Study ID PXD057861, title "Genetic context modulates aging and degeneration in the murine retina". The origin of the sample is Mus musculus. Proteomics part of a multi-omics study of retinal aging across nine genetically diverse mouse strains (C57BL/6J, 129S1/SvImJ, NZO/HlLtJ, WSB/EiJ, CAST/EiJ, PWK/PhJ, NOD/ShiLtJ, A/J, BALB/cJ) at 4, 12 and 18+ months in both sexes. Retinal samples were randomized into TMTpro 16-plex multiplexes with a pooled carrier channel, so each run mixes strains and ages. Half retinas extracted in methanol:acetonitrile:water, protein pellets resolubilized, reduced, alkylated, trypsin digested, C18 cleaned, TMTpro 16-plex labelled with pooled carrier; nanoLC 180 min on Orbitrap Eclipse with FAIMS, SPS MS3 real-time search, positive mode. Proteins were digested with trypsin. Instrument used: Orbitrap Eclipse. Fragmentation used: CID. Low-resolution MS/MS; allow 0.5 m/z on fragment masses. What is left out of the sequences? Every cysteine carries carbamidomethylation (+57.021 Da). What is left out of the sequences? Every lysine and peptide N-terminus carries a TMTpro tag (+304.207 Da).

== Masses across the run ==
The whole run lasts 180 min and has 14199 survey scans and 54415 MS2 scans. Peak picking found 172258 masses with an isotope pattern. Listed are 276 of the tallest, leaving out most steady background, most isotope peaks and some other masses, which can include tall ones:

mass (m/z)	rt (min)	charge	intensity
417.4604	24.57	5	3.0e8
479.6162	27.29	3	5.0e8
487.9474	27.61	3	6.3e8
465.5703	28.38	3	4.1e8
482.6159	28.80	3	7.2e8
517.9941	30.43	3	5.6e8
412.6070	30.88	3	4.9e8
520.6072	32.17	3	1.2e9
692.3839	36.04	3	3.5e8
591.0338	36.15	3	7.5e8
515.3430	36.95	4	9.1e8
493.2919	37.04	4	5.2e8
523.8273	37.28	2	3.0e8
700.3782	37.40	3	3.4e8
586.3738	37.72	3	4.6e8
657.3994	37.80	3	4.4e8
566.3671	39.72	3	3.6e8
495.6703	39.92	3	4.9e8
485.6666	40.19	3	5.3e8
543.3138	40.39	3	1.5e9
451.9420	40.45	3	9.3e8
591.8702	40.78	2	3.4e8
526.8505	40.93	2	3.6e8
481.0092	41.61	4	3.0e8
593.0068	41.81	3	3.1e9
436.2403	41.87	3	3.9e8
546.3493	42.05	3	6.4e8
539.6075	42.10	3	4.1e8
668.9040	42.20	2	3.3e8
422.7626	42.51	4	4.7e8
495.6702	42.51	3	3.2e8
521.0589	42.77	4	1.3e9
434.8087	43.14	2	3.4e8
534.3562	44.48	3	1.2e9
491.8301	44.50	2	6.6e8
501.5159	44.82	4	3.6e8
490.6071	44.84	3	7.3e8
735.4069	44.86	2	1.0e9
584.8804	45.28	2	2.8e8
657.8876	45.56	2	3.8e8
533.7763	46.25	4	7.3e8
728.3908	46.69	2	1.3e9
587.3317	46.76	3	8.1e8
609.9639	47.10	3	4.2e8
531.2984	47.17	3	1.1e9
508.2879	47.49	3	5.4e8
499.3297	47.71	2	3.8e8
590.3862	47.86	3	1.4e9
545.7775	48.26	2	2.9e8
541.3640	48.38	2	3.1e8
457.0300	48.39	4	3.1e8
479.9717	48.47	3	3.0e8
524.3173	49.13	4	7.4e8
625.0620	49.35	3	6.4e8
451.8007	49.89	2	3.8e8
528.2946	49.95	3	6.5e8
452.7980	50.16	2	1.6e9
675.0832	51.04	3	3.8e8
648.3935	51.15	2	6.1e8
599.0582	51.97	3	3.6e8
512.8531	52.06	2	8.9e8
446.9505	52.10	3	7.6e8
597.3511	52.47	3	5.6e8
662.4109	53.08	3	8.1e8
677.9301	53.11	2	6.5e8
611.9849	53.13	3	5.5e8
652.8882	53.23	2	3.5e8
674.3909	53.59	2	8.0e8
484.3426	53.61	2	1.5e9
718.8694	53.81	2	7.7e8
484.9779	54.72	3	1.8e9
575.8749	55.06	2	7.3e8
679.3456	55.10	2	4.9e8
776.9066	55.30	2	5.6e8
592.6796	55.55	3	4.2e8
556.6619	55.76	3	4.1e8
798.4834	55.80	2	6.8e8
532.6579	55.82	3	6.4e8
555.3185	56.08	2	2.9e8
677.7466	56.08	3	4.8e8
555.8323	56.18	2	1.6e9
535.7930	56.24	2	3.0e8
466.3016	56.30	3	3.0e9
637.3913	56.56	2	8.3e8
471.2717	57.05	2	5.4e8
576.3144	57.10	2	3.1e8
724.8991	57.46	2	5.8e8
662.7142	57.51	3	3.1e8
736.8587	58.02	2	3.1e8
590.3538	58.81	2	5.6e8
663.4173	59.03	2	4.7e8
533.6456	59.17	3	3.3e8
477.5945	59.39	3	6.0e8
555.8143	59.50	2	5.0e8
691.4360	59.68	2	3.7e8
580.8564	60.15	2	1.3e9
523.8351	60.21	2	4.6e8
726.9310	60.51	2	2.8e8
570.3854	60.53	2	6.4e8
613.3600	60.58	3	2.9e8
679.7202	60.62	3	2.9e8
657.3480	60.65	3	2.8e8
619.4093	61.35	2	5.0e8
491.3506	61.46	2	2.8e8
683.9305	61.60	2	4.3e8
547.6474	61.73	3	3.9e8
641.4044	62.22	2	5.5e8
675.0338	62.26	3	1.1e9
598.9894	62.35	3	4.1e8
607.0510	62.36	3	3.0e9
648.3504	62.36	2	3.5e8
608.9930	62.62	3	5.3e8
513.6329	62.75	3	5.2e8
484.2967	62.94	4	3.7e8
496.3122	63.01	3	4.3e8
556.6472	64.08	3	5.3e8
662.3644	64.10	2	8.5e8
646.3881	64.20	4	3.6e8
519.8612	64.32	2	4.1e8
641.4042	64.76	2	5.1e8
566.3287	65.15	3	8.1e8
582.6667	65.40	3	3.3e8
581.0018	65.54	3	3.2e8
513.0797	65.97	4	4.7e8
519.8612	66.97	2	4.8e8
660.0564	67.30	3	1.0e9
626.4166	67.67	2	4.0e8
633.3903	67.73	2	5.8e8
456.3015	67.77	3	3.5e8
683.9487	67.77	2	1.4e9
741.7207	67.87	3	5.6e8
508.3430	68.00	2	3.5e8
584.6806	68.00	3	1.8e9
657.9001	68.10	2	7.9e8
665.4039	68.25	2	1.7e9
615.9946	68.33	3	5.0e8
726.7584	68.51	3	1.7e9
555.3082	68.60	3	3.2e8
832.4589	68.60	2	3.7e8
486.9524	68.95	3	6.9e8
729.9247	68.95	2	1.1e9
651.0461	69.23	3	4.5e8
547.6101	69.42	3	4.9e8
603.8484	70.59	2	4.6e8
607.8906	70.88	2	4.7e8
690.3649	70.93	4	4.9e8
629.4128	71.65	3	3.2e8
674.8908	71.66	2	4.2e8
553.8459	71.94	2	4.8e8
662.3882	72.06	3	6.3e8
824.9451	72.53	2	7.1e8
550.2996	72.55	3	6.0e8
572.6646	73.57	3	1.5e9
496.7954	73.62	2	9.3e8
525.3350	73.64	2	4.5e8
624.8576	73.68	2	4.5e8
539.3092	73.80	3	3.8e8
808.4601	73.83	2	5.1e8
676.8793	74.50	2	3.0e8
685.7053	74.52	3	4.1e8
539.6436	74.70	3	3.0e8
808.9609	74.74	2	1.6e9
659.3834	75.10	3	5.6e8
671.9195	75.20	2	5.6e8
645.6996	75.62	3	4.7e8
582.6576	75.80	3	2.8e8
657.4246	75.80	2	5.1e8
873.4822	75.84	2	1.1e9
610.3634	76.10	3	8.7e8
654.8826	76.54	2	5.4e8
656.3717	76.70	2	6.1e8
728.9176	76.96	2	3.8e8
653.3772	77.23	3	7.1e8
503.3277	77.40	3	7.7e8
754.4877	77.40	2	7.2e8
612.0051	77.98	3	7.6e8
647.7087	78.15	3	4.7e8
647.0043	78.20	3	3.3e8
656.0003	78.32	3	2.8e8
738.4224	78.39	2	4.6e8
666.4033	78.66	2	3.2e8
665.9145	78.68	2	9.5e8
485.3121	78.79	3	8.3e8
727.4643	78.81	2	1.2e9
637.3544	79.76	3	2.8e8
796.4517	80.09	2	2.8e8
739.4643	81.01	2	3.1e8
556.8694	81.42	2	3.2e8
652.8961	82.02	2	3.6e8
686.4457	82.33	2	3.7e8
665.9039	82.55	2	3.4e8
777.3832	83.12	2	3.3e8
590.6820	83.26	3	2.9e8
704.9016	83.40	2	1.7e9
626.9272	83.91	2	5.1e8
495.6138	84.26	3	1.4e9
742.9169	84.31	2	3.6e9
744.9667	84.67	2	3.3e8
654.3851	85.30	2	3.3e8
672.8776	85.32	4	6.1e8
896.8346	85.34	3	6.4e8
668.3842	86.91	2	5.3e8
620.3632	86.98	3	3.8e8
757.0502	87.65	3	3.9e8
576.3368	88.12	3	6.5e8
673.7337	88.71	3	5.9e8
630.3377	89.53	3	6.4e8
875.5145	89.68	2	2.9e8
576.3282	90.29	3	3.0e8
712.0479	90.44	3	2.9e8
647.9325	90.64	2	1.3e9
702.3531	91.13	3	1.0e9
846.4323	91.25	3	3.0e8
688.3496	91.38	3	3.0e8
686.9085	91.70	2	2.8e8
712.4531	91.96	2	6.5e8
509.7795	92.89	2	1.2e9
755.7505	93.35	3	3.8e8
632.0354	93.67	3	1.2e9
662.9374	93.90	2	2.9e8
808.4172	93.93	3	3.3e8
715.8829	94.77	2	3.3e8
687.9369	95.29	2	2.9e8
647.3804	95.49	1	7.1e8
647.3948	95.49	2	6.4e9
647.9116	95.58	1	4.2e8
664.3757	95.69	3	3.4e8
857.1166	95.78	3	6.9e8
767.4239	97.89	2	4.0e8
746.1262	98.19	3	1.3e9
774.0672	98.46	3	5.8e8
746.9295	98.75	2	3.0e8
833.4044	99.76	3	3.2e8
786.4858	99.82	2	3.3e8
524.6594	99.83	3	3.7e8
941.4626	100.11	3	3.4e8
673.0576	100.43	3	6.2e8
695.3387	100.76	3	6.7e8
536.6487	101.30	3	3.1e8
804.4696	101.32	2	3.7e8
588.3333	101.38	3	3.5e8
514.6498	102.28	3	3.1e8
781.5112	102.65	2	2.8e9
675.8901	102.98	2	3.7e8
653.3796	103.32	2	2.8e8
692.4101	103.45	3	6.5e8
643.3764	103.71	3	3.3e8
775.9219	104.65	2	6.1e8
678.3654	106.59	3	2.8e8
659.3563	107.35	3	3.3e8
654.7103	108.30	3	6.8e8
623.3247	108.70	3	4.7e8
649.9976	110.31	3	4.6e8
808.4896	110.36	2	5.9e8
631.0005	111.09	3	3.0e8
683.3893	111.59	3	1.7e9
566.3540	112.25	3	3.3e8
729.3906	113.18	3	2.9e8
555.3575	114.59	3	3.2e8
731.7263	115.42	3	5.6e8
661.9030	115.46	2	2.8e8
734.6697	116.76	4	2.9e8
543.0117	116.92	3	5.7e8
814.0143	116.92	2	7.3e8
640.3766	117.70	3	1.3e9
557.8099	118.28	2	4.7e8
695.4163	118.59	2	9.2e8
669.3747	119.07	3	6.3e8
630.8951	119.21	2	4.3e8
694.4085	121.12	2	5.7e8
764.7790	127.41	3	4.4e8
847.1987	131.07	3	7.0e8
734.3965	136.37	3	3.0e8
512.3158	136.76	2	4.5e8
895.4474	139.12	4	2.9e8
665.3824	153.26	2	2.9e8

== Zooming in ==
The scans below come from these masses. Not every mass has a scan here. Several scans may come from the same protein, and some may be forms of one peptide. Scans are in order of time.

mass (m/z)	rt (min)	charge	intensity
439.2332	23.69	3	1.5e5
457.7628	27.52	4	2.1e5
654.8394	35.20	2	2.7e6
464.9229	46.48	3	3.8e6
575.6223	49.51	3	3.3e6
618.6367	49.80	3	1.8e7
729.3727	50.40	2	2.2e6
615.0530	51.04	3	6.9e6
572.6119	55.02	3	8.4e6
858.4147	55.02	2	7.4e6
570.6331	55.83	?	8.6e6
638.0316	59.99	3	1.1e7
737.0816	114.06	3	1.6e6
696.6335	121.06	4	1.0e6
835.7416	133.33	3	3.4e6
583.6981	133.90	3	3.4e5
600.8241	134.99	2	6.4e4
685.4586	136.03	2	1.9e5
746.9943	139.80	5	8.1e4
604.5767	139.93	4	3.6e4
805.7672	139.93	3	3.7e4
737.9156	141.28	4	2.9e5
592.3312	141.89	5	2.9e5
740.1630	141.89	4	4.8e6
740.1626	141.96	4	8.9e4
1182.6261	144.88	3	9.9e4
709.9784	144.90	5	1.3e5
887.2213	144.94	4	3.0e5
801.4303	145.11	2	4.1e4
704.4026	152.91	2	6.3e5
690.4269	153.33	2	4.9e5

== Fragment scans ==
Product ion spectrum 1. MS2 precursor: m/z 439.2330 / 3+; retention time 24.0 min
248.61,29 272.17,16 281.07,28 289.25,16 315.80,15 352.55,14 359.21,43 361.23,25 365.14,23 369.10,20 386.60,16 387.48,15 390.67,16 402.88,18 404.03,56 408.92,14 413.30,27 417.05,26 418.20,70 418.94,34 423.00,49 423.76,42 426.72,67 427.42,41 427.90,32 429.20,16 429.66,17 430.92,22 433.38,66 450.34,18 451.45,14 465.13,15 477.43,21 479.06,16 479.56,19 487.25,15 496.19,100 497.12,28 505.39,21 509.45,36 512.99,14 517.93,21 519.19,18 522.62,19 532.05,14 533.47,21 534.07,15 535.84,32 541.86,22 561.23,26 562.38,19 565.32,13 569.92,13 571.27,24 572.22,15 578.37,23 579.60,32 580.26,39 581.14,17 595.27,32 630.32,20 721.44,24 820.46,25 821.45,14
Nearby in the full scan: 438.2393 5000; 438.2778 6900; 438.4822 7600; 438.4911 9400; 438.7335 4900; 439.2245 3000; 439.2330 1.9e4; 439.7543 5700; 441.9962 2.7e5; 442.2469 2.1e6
What each peak is: y4^2 248.61, y2 272.17, y3 359.21, b4^2 361.23, b6^2 479.56, y4 496.19, y4 13C 497.12, b3 561.23, b8^2 571.27, y5 595.27, b4 721.44, b5 820.46, b5 13C 821.45
Peptide candidates:
* GAQCVHSPR [very high, 99%]

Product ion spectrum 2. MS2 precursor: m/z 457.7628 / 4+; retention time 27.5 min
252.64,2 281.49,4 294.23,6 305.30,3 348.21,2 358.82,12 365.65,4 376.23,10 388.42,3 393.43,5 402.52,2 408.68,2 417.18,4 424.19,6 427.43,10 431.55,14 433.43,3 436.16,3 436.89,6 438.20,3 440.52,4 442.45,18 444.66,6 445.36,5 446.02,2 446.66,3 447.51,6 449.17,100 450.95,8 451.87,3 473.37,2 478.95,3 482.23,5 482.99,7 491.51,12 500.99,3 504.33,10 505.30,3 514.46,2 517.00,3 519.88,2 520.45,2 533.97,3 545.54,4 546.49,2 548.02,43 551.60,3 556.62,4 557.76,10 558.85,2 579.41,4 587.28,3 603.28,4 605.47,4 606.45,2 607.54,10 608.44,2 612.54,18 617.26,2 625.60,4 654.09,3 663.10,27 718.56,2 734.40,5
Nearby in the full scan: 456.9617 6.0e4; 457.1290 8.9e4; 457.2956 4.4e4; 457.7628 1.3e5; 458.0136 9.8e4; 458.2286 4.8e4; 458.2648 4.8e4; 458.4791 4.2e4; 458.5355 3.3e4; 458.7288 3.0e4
What each peak is: y3^2 358.82, b1 376.23, y4^2 427.43, y8^3 442.45, y5^2 491.51, b2 504.33, b2 13C 505.30, y6^2 548.02, y2 579.41, b3 605.47, y7^2 612.54, y8^2 663.10, b4 734.40
Peptide candidates:
* AQTELQHHQK [very high, 99%]

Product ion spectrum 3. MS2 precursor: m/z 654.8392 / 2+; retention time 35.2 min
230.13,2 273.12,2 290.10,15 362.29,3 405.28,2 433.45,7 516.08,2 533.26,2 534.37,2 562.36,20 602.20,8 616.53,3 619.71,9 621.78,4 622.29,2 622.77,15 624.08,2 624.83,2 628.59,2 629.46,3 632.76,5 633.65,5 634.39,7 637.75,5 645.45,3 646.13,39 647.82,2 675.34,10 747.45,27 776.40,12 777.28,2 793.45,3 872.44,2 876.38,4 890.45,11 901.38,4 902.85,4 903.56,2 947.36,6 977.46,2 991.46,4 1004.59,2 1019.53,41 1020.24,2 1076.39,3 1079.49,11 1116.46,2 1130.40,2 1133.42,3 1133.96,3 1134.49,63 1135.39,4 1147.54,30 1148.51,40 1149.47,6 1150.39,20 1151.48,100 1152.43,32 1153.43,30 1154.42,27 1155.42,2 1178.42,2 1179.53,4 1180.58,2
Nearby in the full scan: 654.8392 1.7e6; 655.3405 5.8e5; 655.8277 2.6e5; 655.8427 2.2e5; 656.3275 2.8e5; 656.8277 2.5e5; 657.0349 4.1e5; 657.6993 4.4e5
What each peak is: y2-NH3 273.12, y2 290.10, b1 362.29, a2 405.28, y4 533.26, a3 534.37, b3 562.36, y5 634.39, precursor-H2O^2 646.13, b4 675.34, y6 747.45, b5 776.40, b5 13C 777.28, b6-H2O 872.44, y7 876.38, b6 890.45, y8 947.36, a7 991.46, b7 1019.53, b8-H2O 1116.46, b8 1134.49, b8 13C 1135.39
Peptide candidates:
* GAELTNEDR [very high, 99%]

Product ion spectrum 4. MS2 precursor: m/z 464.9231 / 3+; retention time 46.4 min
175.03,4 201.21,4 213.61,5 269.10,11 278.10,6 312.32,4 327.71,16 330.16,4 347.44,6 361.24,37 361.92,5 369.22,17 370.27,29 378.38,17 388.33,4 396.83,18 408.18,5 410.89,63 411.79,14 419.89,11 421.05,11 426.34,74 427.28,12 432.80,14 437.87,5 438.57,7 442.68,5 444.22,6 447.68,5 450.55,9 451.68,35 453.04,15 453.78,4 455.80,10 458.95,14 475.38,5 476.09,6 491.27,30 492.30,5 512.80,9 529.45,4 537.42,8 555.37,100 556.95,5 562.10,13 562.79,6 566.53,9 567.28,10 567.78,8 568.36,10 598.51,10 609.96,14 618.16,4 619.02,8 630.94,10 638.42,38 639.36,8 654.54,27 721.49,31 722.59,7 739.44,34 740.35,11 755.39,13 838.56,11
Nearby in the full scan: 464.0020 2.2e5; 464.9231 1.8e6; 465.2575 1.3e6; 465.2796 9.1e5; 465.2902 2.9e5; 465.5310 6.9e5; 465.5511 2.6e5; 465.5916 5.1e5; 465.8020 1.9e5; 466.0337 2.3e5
What each peak is: y1 175.03, y4^2 213.61, y5^2 278.10, y2 312.32, y6^2 327.71, y3 369.22, y7^2 378.38, b5-H2O^2 410.89, b5^2 419.89, y4 426.34, y4 13C 427.28, y8^2 451.68, precursor-H2O^3 458.95, b6-H2O^2 475.38, b2 491.27, b7^2 512.80, y5 555.37, b9^2 609.96, b3 638.42, b3 13C 639.36, b4-H2O 721.49, b4-H2O 13C 722.59, b4 739.44, b4 13C 740.35, y7 755.39, b5 838.56
Peptide candidates:
* SVFTVEGGHR [very high, 99%]

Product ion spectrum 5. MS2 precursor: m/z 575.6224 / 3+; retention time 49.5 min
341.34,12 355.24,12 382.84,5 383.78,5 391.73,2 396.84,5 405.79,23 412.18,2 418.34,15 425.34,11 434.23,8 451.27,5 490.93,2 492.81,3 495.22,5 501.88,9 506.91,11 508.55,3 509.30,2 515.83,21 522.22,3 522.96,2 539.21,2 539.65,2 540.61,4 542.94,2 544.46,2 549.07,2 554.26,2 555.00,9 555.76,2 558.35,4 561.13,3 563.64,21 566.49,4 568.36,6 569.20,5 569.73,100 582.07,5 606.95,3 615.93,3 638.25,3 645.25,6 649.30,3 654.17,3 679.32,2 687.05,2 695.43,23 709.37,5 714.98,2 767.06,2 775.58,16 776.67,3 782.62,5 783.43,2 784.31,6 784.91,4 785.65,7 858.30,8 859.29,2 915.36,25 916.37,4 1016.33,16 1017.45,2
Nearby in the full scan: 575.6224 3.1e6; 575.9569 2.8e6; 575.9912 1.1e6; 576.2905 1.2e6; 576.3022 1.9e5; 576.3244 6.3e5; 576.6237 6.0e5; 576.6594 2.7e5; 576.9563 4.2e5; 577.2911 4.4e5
What each peak is: b4^2 355.24, b5^2 405.79, b1 418.34, b6-H2O^2 425.34, b6^2 434.23, y3 495.22, b7-H2O^2 506.91, b7^2 515.83, b8-H2O^2 563.64, precursor-H2O^3 569.73, y4 582.07, b9^2 615.93, y5 695.43, b4 709.37, y6 858.30, y6 13C 859.29, y7 915.36, y7 13C 916.37, y8 1016.33, y8 13C 1017.45
Peptide candidates:
* LPGHTGYLSCCR [very high, 99%]

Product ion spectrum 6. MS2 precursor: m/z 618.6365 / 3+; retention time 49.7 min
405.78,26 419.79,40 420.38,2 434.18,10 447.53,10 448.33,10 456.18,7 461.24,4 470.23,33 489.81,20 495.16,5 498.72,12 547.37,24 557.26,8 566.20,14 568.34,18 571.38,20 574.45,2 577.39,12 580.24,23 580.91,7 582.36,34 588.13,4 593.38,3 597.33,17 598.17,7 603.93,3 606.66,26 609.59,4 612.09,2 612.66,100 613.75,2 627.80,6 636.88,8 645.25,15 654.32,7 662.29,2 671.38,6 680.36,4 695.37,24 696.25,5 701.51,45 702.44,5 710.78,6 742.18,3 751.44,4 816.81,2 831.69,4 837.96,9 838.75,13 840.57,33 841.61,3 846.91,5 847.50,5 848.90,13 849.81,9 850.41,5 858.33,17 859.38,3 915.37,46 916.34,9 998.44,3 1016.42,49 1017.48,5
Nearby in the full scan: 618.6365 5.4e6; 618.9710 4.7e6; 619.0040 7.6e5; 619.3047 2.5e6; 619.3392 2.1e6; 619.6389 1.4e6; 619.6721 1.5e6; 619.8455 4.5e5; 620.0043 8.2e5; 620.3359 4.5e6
Relative to scan 5, the neutral mass is about 129.04 Da heavier. Recurring here: that scan's y3, y4, y5, y6, y7 and y8. Moved by the same mass, divided by the ion's charge: that scan's b1 to 547.37 (b2 here), b4^2 to 419.79 (b5^2 here), b5^2 to 470.23 (b6^2 here), b6^2 to 498.72 (b7^2 here), b7^2 to 580.24 (b8^2 here).
What each peak is: b5^2 419.79, b1 434.18, b6^2 470.23, b7-H2O^2 489.81, y3 495.16, b7^2 498.72, b2 547.37, y9-H2O^2 568.34, b8-H2O^2 571.38, y9^2 577.39, b8^2 580.24, y4 582.36, precursor-H2O^3 612.66, b9^2 636.88, y11^2 654.32, b10^2 680.36, y5 695.37, y5 13C 696.25, b4 701.51, b4 13C 702.44, b12^2 840.57, y6 858.33, y6 13C 859.38, y7 915.37, y7 13C 916.34, y8 1016.42, y8 13C 1017.48
Peptide candidates:
* ELPGHTGYLSCCR [very high, 99%]

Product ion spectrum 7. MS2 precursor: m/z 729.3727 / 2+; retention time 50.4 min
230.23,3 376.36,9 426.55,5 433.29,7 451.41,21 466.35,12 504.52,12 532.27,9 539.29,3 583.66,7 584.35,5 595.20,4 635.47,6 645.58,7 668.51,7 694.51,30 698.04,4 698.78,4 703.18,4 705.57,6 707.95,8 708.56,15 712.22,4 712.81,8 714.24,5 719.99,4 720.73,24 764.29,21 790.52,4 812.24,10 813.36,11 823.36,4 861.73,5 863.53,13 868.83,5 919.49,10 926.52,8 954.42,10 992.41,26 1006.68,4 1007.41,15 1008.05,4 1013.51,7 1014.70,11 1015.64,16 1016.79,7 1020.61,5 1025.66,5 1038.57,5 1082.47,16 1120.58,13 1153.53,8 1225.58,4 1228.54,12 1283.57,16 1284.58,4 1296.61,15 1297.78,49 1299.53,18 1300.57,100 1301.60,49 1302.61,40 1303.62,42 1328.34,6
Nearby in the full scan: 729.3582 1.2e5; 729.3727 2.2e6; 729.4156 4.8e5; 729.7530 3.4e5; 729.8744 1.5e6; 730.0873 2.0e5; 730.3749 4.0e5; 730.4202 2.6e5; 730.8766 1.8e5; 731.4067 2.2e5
What each peak is: b1 376.36, y3 466.35, b2 504.52, y4 595.20, b3 635.47, y5 694.51, precursor-H2O^2 720.73, b4 764.29, y6 823.36, b5 863.53, y7 954.42, b6 992.41, y8 1082.47, b7 1120.58, b8 1283.57, b8 13C 1284.58
Peptide candidates:
* AQMEVEQYR [very high, 99%]

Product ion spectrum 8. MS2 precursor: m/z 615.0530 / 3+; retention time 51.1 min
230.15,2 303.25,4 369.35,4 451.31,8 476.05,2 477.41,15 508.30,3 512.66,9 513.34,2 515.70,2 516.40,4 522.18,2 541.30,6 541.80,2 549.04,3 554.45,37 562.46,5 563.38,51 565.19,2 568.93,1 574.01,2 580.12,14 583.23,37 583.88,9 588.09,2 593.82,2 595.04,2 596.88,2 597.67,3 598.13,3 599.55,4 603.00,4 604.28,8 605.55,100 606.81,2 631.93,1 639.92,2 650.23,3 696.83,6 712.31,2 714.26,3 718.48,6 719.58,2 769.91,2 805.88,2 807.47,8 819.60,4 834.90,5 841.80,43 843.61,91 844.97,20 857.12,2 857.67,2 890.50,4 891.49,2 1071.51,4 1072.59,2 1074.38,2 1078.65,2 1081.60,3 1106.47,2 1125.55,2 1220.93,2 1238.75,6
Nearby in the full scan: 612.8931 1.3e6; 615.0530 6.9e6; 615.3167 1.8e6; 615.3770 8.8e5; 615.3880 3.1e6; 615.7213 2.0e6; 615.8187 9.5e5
What each peak is: y3^2 303.25, b1^2 369.35, y1 451.31, b3^2 477.41, y2 508.30, b4^2 512.66, b5^2 563.38, y3 605.55, b8^2 696.83, y4 718.48, y4 13C 719.58, b2-NH3 807.47, y5 819.60, y6 890.50, y6 13C 891.49, b6 1238.75
Peptide candidates:
* KSEATIPGK [very high, 99%]

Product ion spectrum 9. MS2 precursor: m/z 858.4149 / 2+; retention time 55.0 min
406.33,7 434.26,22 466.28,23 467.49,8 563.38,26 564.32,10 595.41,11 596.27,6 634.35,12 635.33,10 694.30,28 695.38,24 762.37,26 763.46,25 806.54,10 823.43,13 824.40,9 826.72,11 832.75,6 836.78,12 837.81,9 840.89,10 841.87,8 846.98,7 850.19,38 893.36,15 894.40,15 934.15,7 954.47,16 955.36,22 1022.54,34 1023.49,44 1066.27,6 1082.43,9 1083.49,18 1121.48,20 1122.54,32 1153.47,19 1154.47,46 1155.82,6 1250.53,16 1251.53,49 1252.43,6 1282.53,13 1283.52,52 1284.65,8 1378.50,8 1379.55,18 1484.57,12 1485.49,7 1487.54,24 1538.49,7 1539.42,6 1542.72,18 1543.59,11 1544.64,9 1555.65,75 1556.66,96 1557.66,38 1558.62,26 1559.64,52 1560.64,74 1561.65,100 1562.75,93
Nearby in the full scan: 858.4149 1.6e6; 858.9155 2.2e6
Relative to scan 7, this peptide measures about 258.08 Da heavier. The peaks in common include scan 7's y3, y4, y5, y6, y7 and y8. Moved by the same mass: that scan's b1 to 634.35 (b3 here), b2 to 762.37 (b4 here), b3 to 893.36 (b5 here), b4 to 1022.54 (b6 here), b5 to 1121.48 (b7 here).
What each peak is: a1 406.33, b1 434.26, y3 466.28, b2 563.38, b2 13C 564.32, y4 595.41, b3 634.35, y5 694.30, b4 762.37, y6 823.43, y6 13C 824.40, b5 893.36, y7 954.47, b6 1022.54, y8 1082.43, b7 1121.48, y9 1153.47, b8 1250.53, y10 1282.53, b9 1378.50
Peptide candidates:
* EEAQMEVEQYR [very high, 99%]

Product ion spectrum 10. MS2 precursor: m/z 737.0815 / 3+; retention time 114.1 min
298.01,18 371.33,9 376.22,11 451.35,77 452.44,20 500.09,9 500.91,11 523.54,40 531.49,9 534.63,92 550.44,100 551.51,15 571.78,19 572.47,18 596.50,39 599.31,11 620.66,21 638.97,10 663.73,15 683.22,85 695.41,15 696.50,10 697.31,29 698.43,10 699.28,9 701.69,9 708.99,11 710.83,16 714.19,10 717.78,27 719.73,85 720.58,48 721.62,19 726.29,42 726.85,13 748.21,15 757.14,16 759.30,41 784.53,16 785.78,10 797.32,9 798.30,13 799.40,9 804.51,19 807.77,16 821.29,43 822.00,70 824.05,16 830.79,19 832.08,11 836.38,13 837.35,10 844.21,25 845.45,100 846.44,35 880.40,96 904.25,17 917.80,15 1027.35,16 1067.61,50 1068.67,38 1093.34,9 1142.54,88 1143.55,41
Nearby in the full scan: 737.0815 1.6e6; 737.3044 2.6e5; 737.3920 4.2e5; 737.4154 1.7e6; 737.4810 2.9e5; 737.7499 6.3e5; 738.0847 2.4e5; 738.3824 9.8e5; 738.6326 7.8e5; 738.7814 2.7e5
What each peak is: y1 451.35, b2 523.54, y6^2 534.63, y2 550.44, y2 13C 551.51, b8^2 571.78, y7^2 599.31, b9^2 or b3 620.66, y9^2 683.22, y3 697.31, y3 13C 698.43, b11^2 757.14, y4 784.53, b12^2 830.79, y12^2 844.21, b5 845.45, b5 13C 846.44, b13^2 880.40, y6 1067.61, y6 13C 1068.67, b8 1142.54, b8 13C 1143.55
Peptide candidates:
* FAPPQPAEPWSFVK [very high, 99%]

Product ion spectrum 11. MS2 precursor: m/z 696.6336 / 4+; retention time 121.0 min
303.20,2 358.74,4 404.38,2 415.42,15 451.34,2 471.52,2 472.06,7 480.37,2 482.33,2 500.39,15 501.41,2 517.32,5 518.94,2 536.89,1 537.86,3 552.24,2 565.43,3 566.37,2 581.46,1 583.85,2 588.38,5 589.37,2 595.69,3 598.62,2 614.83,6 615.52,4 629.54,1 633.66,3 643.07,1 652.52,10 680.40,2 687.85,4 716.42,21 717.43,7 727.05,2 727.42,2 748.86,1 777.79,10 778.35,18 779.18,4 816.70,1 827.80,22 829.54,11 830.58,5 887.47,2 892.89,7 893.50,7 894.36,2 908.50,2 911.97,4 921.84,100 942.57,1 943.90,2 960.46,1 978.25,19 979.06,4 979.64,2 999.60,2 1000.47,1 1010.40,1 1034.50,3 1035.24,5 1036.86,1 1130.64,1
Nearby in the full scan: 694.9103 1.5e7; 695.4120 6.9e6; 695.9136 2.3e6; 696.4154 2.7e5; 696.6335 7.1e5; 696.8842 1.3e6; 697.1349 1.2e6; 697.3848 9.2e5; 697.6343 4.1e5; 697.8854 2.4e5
What each peak is: b1 404.38, b5^2 415.42, b7^2 or b2-NH3 500.39, b2 517.32, y9^2 583.85, b3 588.38, b3 13C 589.37, y10^2 633.66, y16^3 652.52, b4 716.42, b4 13C 717.43, y12^2 777.79, y13^2 827.80, b5 829.54, b5 13C 830.58, y14^2 892.89, y15^2 921.84, y16^2 978.25, y17^2 1034.50
Peptide candidates:
* VLAQLLGMVCEVRPQVHPNYR [very high, 99%]

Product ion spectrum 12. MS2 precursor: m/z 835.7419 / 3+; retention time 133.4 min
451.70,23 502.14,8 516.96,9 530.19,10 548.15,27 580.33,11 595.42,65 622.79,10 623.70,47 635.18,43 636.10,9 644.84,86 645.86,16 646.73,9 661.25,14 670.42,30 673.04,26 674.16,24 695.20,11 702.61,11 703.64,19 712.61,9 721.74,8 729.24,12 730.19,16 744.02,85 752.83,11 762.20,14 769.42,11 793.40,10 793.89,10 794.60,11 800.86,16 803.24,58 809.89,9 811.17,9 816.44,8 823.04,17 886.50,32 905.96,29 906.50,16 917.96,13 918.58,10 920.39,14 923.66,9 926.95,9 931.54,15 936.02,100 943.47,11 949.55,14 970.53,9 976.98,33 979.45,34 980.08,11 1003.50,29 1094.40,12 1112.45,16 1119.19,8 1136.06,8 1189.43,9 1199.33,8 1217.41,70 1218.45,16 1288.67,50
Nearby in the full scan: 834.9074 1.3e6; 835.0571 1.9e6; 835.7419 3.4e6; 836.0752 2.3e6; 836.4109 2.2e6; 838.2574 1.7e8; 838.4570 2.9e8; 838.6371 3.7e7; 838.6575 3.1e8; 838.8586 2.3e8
What each peak is: b6^2 502.14, y5-H2O 530.19, y5 548.15, b7^2 595.42, y6 635.18, y6 13C 636.10, b8^2 644.84, b11^2 793.89, b12^2 886.50, y8 920.39, b13-H2O^2 926.95, b13^2 936.02, b14-H2O^2 970.53, b14^2 979.45, b6 1003.50, b17^2 1136.06, y11 1217.41, y11 13C 1218.45, b8 1288.67
Peptide candidates:
* AQEELQWVPEAWVSPDTES [high, 90%]

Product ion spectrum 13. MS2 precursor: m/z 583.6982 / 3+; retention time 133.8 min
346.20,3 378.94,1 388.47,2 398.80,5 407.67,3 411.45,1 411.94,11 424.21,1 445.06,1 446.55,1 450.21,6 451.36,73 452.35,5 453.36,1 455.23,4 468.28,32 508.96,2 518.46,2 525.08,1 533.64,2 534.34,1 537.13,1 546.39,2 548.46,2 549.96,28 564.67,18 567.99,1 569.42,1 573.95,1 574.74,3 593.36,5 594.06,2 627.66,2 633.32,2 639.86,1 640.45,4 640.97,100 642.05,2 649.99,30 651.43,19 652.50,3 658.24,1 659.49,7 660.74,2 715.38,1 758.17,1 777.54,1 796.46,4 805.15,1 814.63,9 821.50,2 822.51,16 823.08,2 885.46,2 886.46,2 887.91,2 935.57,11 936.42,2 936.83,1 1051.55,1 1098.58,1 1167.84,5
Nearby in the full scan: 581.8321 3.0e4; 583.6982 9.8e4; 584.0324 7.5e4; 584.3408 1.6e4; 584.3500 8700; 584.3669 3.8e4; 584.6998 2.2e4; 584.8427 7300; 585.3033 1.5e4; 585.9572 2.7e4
What each peak is: y4-H2O^2 398.80, y4^2 407.67, b4^2 411.94, y1 451.36, y1 13C 452.35, b5^2 468.28, b6^2 549.96, b7^2 593.36, b8-H2O^2 640.97, b8^2 649.99, y3 651.43, y3 13C 652.50, b3 659.49, y4-H2O 796.46, y4 814.63, b4 822.51, b5 935.57, b5 13C 936.42
Peptide candidates:
* LLQYLYSLK [very high, 99%]

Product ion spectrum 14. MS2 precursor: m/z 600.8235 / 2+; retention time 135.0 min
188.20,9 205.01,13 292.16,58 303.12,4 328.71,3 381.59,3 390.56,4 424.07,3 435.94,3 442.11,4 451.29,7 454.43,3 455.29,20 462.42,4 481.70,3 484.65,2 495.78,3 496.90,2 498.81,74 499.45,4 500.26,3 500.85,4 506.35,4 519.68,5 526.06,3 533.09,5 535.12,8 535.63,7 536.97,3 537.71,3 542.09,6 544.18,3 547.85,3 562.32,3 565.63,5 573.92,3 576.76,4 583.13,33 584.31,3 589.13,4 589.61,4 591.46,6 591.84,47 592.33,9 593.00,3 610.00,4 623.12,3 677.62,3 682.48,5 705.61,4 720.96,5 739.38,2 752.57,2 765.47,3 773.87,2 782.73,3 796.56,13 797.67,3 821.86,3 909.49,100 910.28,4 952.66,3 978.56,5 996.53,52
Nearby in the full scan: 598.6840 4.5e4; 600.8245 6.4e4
What each peak is: y1-NH3 188.20, y1 205.01, y2 292.16, b2 583.13, b2 13C 584.31, precursor-H2O^2 591.84, b3 682.48, b4 739.38, y7 765.47, b5 796.56, b5 13C 797.67, b6 909.49, b7-H2O 978.56, b7 996.53
Peptide candidates:
* MFVGGLSW [very high, 99%]

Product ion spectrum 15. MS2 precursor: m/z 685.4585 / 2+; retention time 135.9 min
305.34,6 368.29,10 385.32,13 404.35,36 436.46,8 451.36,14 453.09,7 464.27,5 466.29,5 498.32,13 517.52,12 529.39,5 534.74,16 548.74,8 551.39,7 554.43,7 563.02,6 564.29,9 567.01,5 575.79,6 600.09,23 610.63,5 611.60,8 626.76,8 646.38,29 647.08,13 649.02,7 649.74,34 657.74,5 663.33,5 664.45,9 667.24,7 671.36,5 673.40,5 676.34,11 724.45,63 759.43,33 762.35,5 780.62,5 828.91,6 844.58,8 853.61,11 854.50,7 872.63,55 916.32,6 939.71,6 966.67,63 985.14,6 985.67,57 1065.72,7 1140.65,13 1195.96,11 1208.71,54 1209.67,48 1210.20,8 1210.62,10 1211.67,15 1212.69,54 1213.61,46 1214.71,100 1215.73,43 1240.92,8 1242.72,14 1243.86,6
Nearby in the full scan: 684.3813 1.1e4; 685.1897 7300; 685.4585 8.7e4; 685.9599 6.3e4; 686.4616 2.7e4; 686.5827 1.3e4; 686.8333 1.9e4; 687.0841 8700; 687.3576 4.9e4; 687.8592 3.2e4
What each peak is: y3-NH3 368.29, y3 385.32, b1 404.35, y4 498.32, b2 517.52, b3 646.38, precursor-H2O^2 676.34, y6 724.45, b4 759.43, a5 844.58, y7 853.61, b5 872.63, y8 966.67, b6 985.67, b7-NH3 1065.72, b8 1195.96
Peptide candidates:
* VLELLLPIR [very high, 99%]

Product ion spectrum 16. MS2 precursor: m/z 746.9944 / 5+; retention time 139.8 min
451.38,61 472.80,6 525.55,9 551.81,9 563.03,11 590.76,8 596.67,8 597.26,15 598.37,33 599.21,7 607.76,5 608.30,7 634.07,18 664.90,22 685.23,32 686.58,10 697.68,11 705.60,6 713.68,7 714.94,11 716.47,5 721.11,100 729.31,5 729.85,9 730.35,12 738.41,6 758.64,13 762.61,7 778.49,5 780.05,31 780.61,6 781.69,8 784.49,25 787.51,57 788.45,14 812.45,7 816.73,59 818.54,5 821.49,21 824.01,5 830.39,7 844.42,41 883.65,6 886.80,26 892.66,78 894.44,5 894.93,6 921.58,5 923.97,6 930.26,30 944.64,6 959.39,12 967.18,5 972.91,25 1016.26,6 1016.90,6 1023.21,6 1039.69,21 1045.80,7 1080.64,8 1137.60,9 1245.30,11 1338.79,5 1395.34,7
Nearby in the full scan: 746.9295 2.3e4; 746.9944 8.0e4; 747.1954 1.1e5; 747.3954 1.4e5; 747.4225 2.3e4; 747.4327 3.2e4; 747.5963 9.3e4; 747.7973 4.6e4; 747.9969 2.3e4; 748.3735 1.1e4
What each peak is: y1 451.38, y5^2 472.80, y2 598.37, y2 13C 599.21, y3 or b7^2 685.23, y8^2 686.58, y9^2 729.85, b9^2 787.51, y4 816.73, b10^2 844.42, y5 944.64, b12^2 959.39, y13^2 972.91, b13^2 1016.26, y14^2 1023.21, y6-H2O 1039.69, b14^2 1080.64
Peptide candidates:
* KIDSDSDGFLTENELSQWIQMSFK [very high, 99%]

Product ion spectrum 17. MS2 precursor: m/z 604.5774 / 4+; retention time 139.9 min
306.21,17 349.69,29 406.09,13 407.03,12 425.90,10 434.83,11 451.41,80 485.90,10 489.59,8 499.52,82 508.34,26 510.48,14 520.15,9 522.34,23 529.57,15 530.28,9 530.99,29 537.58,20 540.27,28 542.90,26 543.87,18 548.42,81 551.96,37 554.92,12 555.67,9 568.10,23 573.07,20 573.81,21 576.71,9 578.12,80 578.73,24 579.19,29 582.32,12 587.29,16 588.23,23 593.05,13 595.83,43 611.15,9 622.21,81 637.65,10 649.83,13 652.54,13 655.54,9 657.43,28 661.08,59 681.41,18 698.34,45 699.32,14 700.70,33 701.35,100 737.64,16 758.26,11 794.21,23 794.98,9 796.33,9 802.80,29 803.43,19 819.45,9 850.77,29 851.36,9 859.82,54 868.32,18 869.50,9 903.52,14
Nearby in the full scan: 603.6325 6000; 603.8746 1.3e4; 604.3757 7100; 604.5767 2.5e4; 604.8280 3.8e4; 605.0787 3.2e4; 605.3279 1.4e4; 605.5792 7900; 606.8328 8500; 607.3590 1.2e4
What each peak is: y1 451.41, y7^2 548.42, b8^2 587.29, y8^2 622.21, y9^2 657.43, b9^2 661.08, y3 698.34, y3 13C 699.32, y10^2 701.35, b13^2 859.82
Peptide candidates:
* ALYDTFSAFGNILSCK [very high, 99%]

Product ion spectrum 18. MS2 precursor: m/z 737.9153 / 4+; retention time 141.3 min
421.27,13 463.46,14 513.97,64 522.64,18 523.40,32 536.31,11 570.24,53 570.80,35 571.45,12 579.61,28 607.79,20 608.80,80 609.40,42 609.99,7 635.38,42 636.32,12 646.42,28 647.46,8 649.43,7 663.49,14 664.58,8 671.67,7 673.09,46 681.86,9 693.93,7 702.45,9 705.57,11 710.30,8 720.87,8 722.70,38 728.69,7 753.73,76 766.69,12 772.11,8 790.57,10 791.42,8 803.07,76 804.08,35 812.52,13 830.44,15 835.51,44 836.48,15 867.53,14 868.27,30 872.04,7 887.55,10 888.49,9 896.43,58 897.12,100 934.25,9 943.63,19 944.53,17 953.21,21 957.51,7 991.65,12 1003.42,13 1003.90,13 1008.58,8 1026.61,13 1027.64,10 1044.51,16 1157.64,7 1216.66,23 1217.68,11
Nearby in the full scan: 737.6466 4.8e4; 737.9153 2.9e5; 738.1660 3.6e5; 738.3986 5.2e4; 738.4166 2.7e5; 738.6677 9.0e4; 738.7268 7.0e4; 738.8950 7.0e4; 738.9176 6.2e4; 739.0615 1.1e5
What each peak is: y3 421.27, y4 536.31, y11^2 608.80, y5 635.38, y5 13C 636.32, b3 646.42, b3 13C 647.46, y12^2 673.09, y13^2 722.70, b12^2 803.07, b5-H2O 812.52, b5 830.44, y7 835.51, y7 13C 836.48, y15^2 868.27, y16^2 896.43, b6 943.63, y17^2 953.21, y9 991.65, y18^2 1003.42, b7-H2O 1026.61, b7-H2O 13C 1027.64, b7 1044.51, y11 1216.66, y11 13C 1217.68
Peptide candidates:
* LLDPSITLGQYVQPQGVTVVDFVR [very high, 99%]

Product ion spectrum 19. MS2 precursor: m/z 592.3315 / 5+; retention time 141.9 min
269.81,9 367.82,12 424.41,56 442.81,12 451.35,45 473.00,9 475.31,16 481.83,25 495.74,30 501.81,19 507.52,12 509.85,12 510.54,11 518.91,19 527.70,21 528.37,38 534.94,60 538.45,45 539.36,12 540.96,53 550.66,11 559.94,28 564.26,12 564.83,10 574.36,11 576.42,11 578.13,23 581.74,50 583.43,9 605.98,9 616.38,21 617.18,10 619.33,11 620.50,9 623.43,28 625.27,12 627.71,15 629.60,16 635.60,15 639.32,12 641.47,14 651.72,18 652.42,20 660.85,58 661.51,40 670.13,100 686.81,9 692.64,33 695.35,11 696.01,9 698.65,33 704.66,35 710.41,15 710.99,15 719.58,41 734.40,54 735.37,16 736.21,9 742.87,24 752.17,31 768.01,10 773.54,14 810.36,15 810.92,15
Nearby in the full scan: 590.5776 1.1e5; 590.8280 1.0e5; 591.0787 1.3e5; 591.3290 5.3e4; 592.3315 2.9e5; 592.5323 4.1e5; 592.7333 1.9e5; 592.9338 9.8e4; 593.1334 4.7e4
What each peak is: y1 451.35, b2 475.31, y2 538.45, y2 13C 539.36, b4 619.33, y3 639.32, y11^2 670.13, b12^2 704.66, y12^2 719.58, b5 734.40, b5 13C 735.37, b13-H2O^2 752.17
Peptide candidates:
* GLGSDLDSSLASLVGNLGISGTTSK [high, 90%]

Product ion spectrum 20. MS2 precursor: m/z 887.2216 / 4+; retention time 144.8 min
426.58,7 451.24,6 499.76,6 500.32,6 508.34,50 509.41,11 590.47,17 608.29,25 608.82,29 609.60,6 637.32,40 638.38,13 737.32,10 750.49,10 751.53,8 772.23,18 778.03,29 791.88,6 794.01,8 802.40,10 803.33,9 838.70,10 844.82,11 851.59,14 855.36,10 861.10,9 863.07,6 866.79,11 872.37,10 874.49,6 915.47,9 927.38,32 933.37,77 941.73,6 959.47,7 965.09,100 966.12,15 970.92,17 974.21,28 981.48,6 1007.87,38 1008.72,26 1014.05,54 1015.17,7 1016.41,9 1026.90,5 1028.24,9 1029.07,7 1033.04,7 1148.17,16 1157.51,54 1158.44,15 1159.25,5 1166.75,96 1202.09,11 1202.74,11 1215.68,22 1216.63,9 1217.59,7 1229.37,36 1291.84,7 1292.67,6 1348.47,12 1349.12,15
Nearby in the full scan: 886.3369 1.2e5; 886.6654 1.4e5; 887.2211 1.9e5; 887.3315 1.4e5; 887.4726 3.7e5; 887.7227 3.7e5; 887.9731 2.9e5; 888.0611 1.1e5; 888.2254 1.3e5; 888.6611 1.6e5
What each peak is: y1 451.24, y2 508.34, y2 13C 509.41, b3 590.47, y8^2 or b9^2 608.29, y3 637.32, y3 13C 638.38, y4 750.49, y18^3 778.03, b5 802.40, y5 851.59, b6 915.47, y14^2 974.21, b7 1016.41, y19^2 1202.09, y8 or b9 1215.68, b22^2 1348.47
Peptide candidates:
* GDIPDLTQAPSSLMETLEQHLNTLEGK [very high, 99%]

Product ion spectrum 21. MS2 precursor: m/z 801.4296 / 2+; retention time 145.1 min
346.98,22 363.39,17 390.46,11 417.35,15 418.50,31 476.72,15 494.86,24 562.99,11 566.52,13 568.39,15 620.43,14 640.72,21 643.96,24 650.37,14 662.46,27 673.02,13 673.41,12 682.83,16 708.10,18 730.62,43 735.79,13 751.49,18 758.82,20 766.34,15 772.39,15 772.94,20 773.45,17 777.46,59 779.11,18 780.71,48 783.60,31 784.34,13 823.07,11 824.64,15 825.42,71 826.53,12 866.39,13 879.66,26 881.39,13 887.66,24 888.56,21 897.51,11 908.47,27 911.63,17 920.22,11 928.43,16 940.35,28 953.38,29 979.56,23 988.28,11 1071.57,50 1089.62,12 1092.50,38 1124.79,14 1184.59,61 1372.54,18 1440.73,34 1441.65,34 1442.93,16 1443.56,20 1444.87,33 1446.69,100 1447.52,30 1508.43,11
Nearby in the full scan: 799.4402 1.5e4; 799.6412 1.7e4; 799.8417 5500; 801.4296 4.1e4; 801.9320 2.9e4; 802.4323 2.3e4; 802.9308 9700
What each peak is: a1 390.46, b1 418.50, b3 662.46, b4 777.46, y7 825.42, y7 13C 826.53, b5 908.47, y8 940.35, b6 979.56, y9 1071.57, b7 1092.50, y10 1184.59
Peptide candidates:
* LLMDMALFMGR [very high, 99%]

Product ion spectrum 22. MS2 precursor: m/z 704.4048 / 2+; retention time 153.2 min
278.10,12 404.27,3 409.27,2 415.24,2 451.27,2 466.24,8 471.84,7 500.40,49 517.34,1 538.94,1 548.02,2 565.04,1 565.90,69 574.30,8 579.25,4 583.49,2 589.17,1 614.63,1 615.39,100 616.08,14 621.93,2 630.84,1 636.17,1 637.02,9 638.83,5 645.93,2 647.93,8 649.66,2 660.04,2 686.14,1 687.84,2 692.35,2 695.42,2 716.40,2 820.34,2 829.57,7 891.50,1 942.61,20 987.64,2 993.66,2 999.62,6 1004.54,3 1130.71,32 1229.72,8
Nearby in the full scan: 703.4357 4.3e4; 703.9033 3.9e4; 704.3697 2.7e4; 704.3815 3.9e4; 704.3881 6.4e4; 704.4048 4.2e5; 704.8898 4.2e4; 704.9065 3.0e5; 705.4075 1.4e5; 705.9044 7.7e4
Relative to scan 11, the neutral mass is about 1375.71 Da lighter. Recurring here: scan 11's b1, b2, b4 and b5.
What each peak is: y2 278.10, b1 404.27, y4 466.24, b2 517.34, y5 579.25, y6 692.35, b4 716.40, b5 829.57, b6 942.61, b7 999.62, y9 1004.54, b8 1130.71, b9 1229.72
Peptide candidates:
* VLAQLLGMVC [very high, 99%]

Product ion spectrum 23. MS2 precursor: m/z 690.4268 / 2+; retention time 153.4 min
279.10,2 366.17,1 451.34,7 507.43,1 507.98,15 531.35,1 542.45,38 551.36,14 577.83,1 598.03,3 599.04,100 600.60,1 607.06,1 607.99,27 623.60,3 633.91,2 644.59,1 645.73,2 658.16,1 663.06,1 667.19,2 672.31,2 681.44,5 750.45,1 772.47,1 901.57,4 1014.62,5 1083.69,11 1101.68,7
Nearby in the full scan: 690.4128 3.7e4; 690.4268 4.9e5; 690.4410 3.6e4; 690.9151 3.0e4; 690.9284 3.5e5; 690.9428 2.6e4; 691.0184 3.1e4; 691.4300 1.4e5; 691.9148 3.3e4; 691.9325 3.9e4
What each peak is: y2 279.10, y3 366.17, b2 531.35, precursor-H2O^2 681.44, b4 772.47, b5 901.57, b6 1014.62, b7-H2O 1083.69, b7 1101.68
Peptide candidates:
* LLLQELSLF [very high, 99%]

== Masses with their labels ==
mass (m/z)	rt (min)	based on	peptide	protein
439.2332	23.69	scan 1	GAQCVHSPR	Skic2
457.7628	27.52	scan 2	AQTELQHHQK	Golgb1
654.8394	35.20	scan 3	GAELTNEDR	Mpp4
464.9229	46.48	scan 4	SVFTVEGGHR	Phb2
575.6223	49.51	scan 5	LPGHTGYLSCCR	Gnb2 (or a close relative)
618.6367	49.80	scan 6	ELPGHTGYLSCCR	Gnb2 (or a close relative)
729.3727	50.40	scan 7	AQMEVEQYR	Atp6v1g2
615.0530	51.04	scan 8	KSEATIPGK	D8Ertd738e
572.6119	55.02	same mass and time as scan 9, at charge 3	EEAQMEVEQYR	Atp6v1g2
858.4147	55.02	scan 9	EEAQMEVEQYR	Atp6v1g2
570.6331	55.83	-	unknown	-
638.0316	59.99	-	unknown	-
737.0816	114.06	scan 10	FAPPQPAEPWSFVK	Ces1c (or a close relative)
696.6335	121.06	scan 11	VLAQLLGMVCEVRPQVHPNYR	Atp6v1g2
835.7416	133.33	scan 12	AQEELQWVPEAWVSPDTES	Mpp4
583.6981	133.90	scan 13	LLQYLYSLK	Fntb
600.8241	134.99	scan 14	MFVGGLSW	Hnrnpab
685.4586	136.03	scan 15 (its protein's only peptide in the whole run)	VLELLLPIR	Ttc38 (rests on one peptide)
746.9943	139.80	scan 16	KIDSDSDGFLTENELSQWIQMSFK	Rcn2
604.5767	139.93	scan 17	ALYDTFSAFGNILSCK	Pabpc1
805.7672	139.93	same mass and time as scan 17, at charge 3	ALYDTFSAFGNILSCK	Pabpc1
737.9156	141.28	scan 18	LLDPSITLGQYVQPQGVTVVDFVR	Tsfm
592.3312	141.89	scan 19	GLGSDLDSSLASLVGNLGISGTTSK	Snap91
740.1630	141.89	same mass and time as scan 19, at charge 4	GLGSDLDSSLASLVGNLGISGTTSK	Snap91
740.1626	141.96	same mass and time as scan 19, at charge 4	GLGSDLDSSLASLVGNLGISGTTSK	Snap91
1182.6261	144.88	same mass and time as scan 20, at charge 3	GDIPDLTQAPSSLMETLEQHLNTLEGK	Snap91
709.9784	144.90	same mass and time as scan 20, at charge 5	GDIPDLTQAPSSLMETLEQHLNTLEGK	Snap91
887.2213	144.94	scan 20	GDIPDLTQAPSSLMETLEQHLNTLEGK	Snap91
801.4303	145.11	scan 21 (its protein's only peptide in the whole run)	LLMDMALFMGR	Nup98 (rests on one peptide)
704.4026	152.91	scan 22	VLAQLLGMVC	Atp6v1g2
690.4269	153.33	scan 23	LLLQELSLF	Mpp4

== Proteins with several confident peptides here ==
- Scans 3, 12 and 23: 3 peptides of MAGUK p55 subfamily member 4 (Mpp4, Q6P7F1). These scans cover residues 7-15, 33-41 and 617-635 of its 635 residues.
- Scans 5 and 6: 2 peptides of Guanine nucleotide-binding protein G(I)/G(S)/G(T) subunit beta-2 (Gnb2, P62880). These scans cover residues 138-150 of its 340 residues. Each could also come from a close relative.
- Scans 7, 9, 11 and 22: 4 peptides of V-type proton ATPase subunit G 2 (Atp6v1g2, Q9WTT4). These scans cover residues 38-48 and 95-115 of its 118 residues.
- Scans 19 and 20: 2 peptides of Clathrin coat assembly protein AP180 (Snap91, Q61548). These scans cover residues 262-288 and 750-774 of its 901 residues.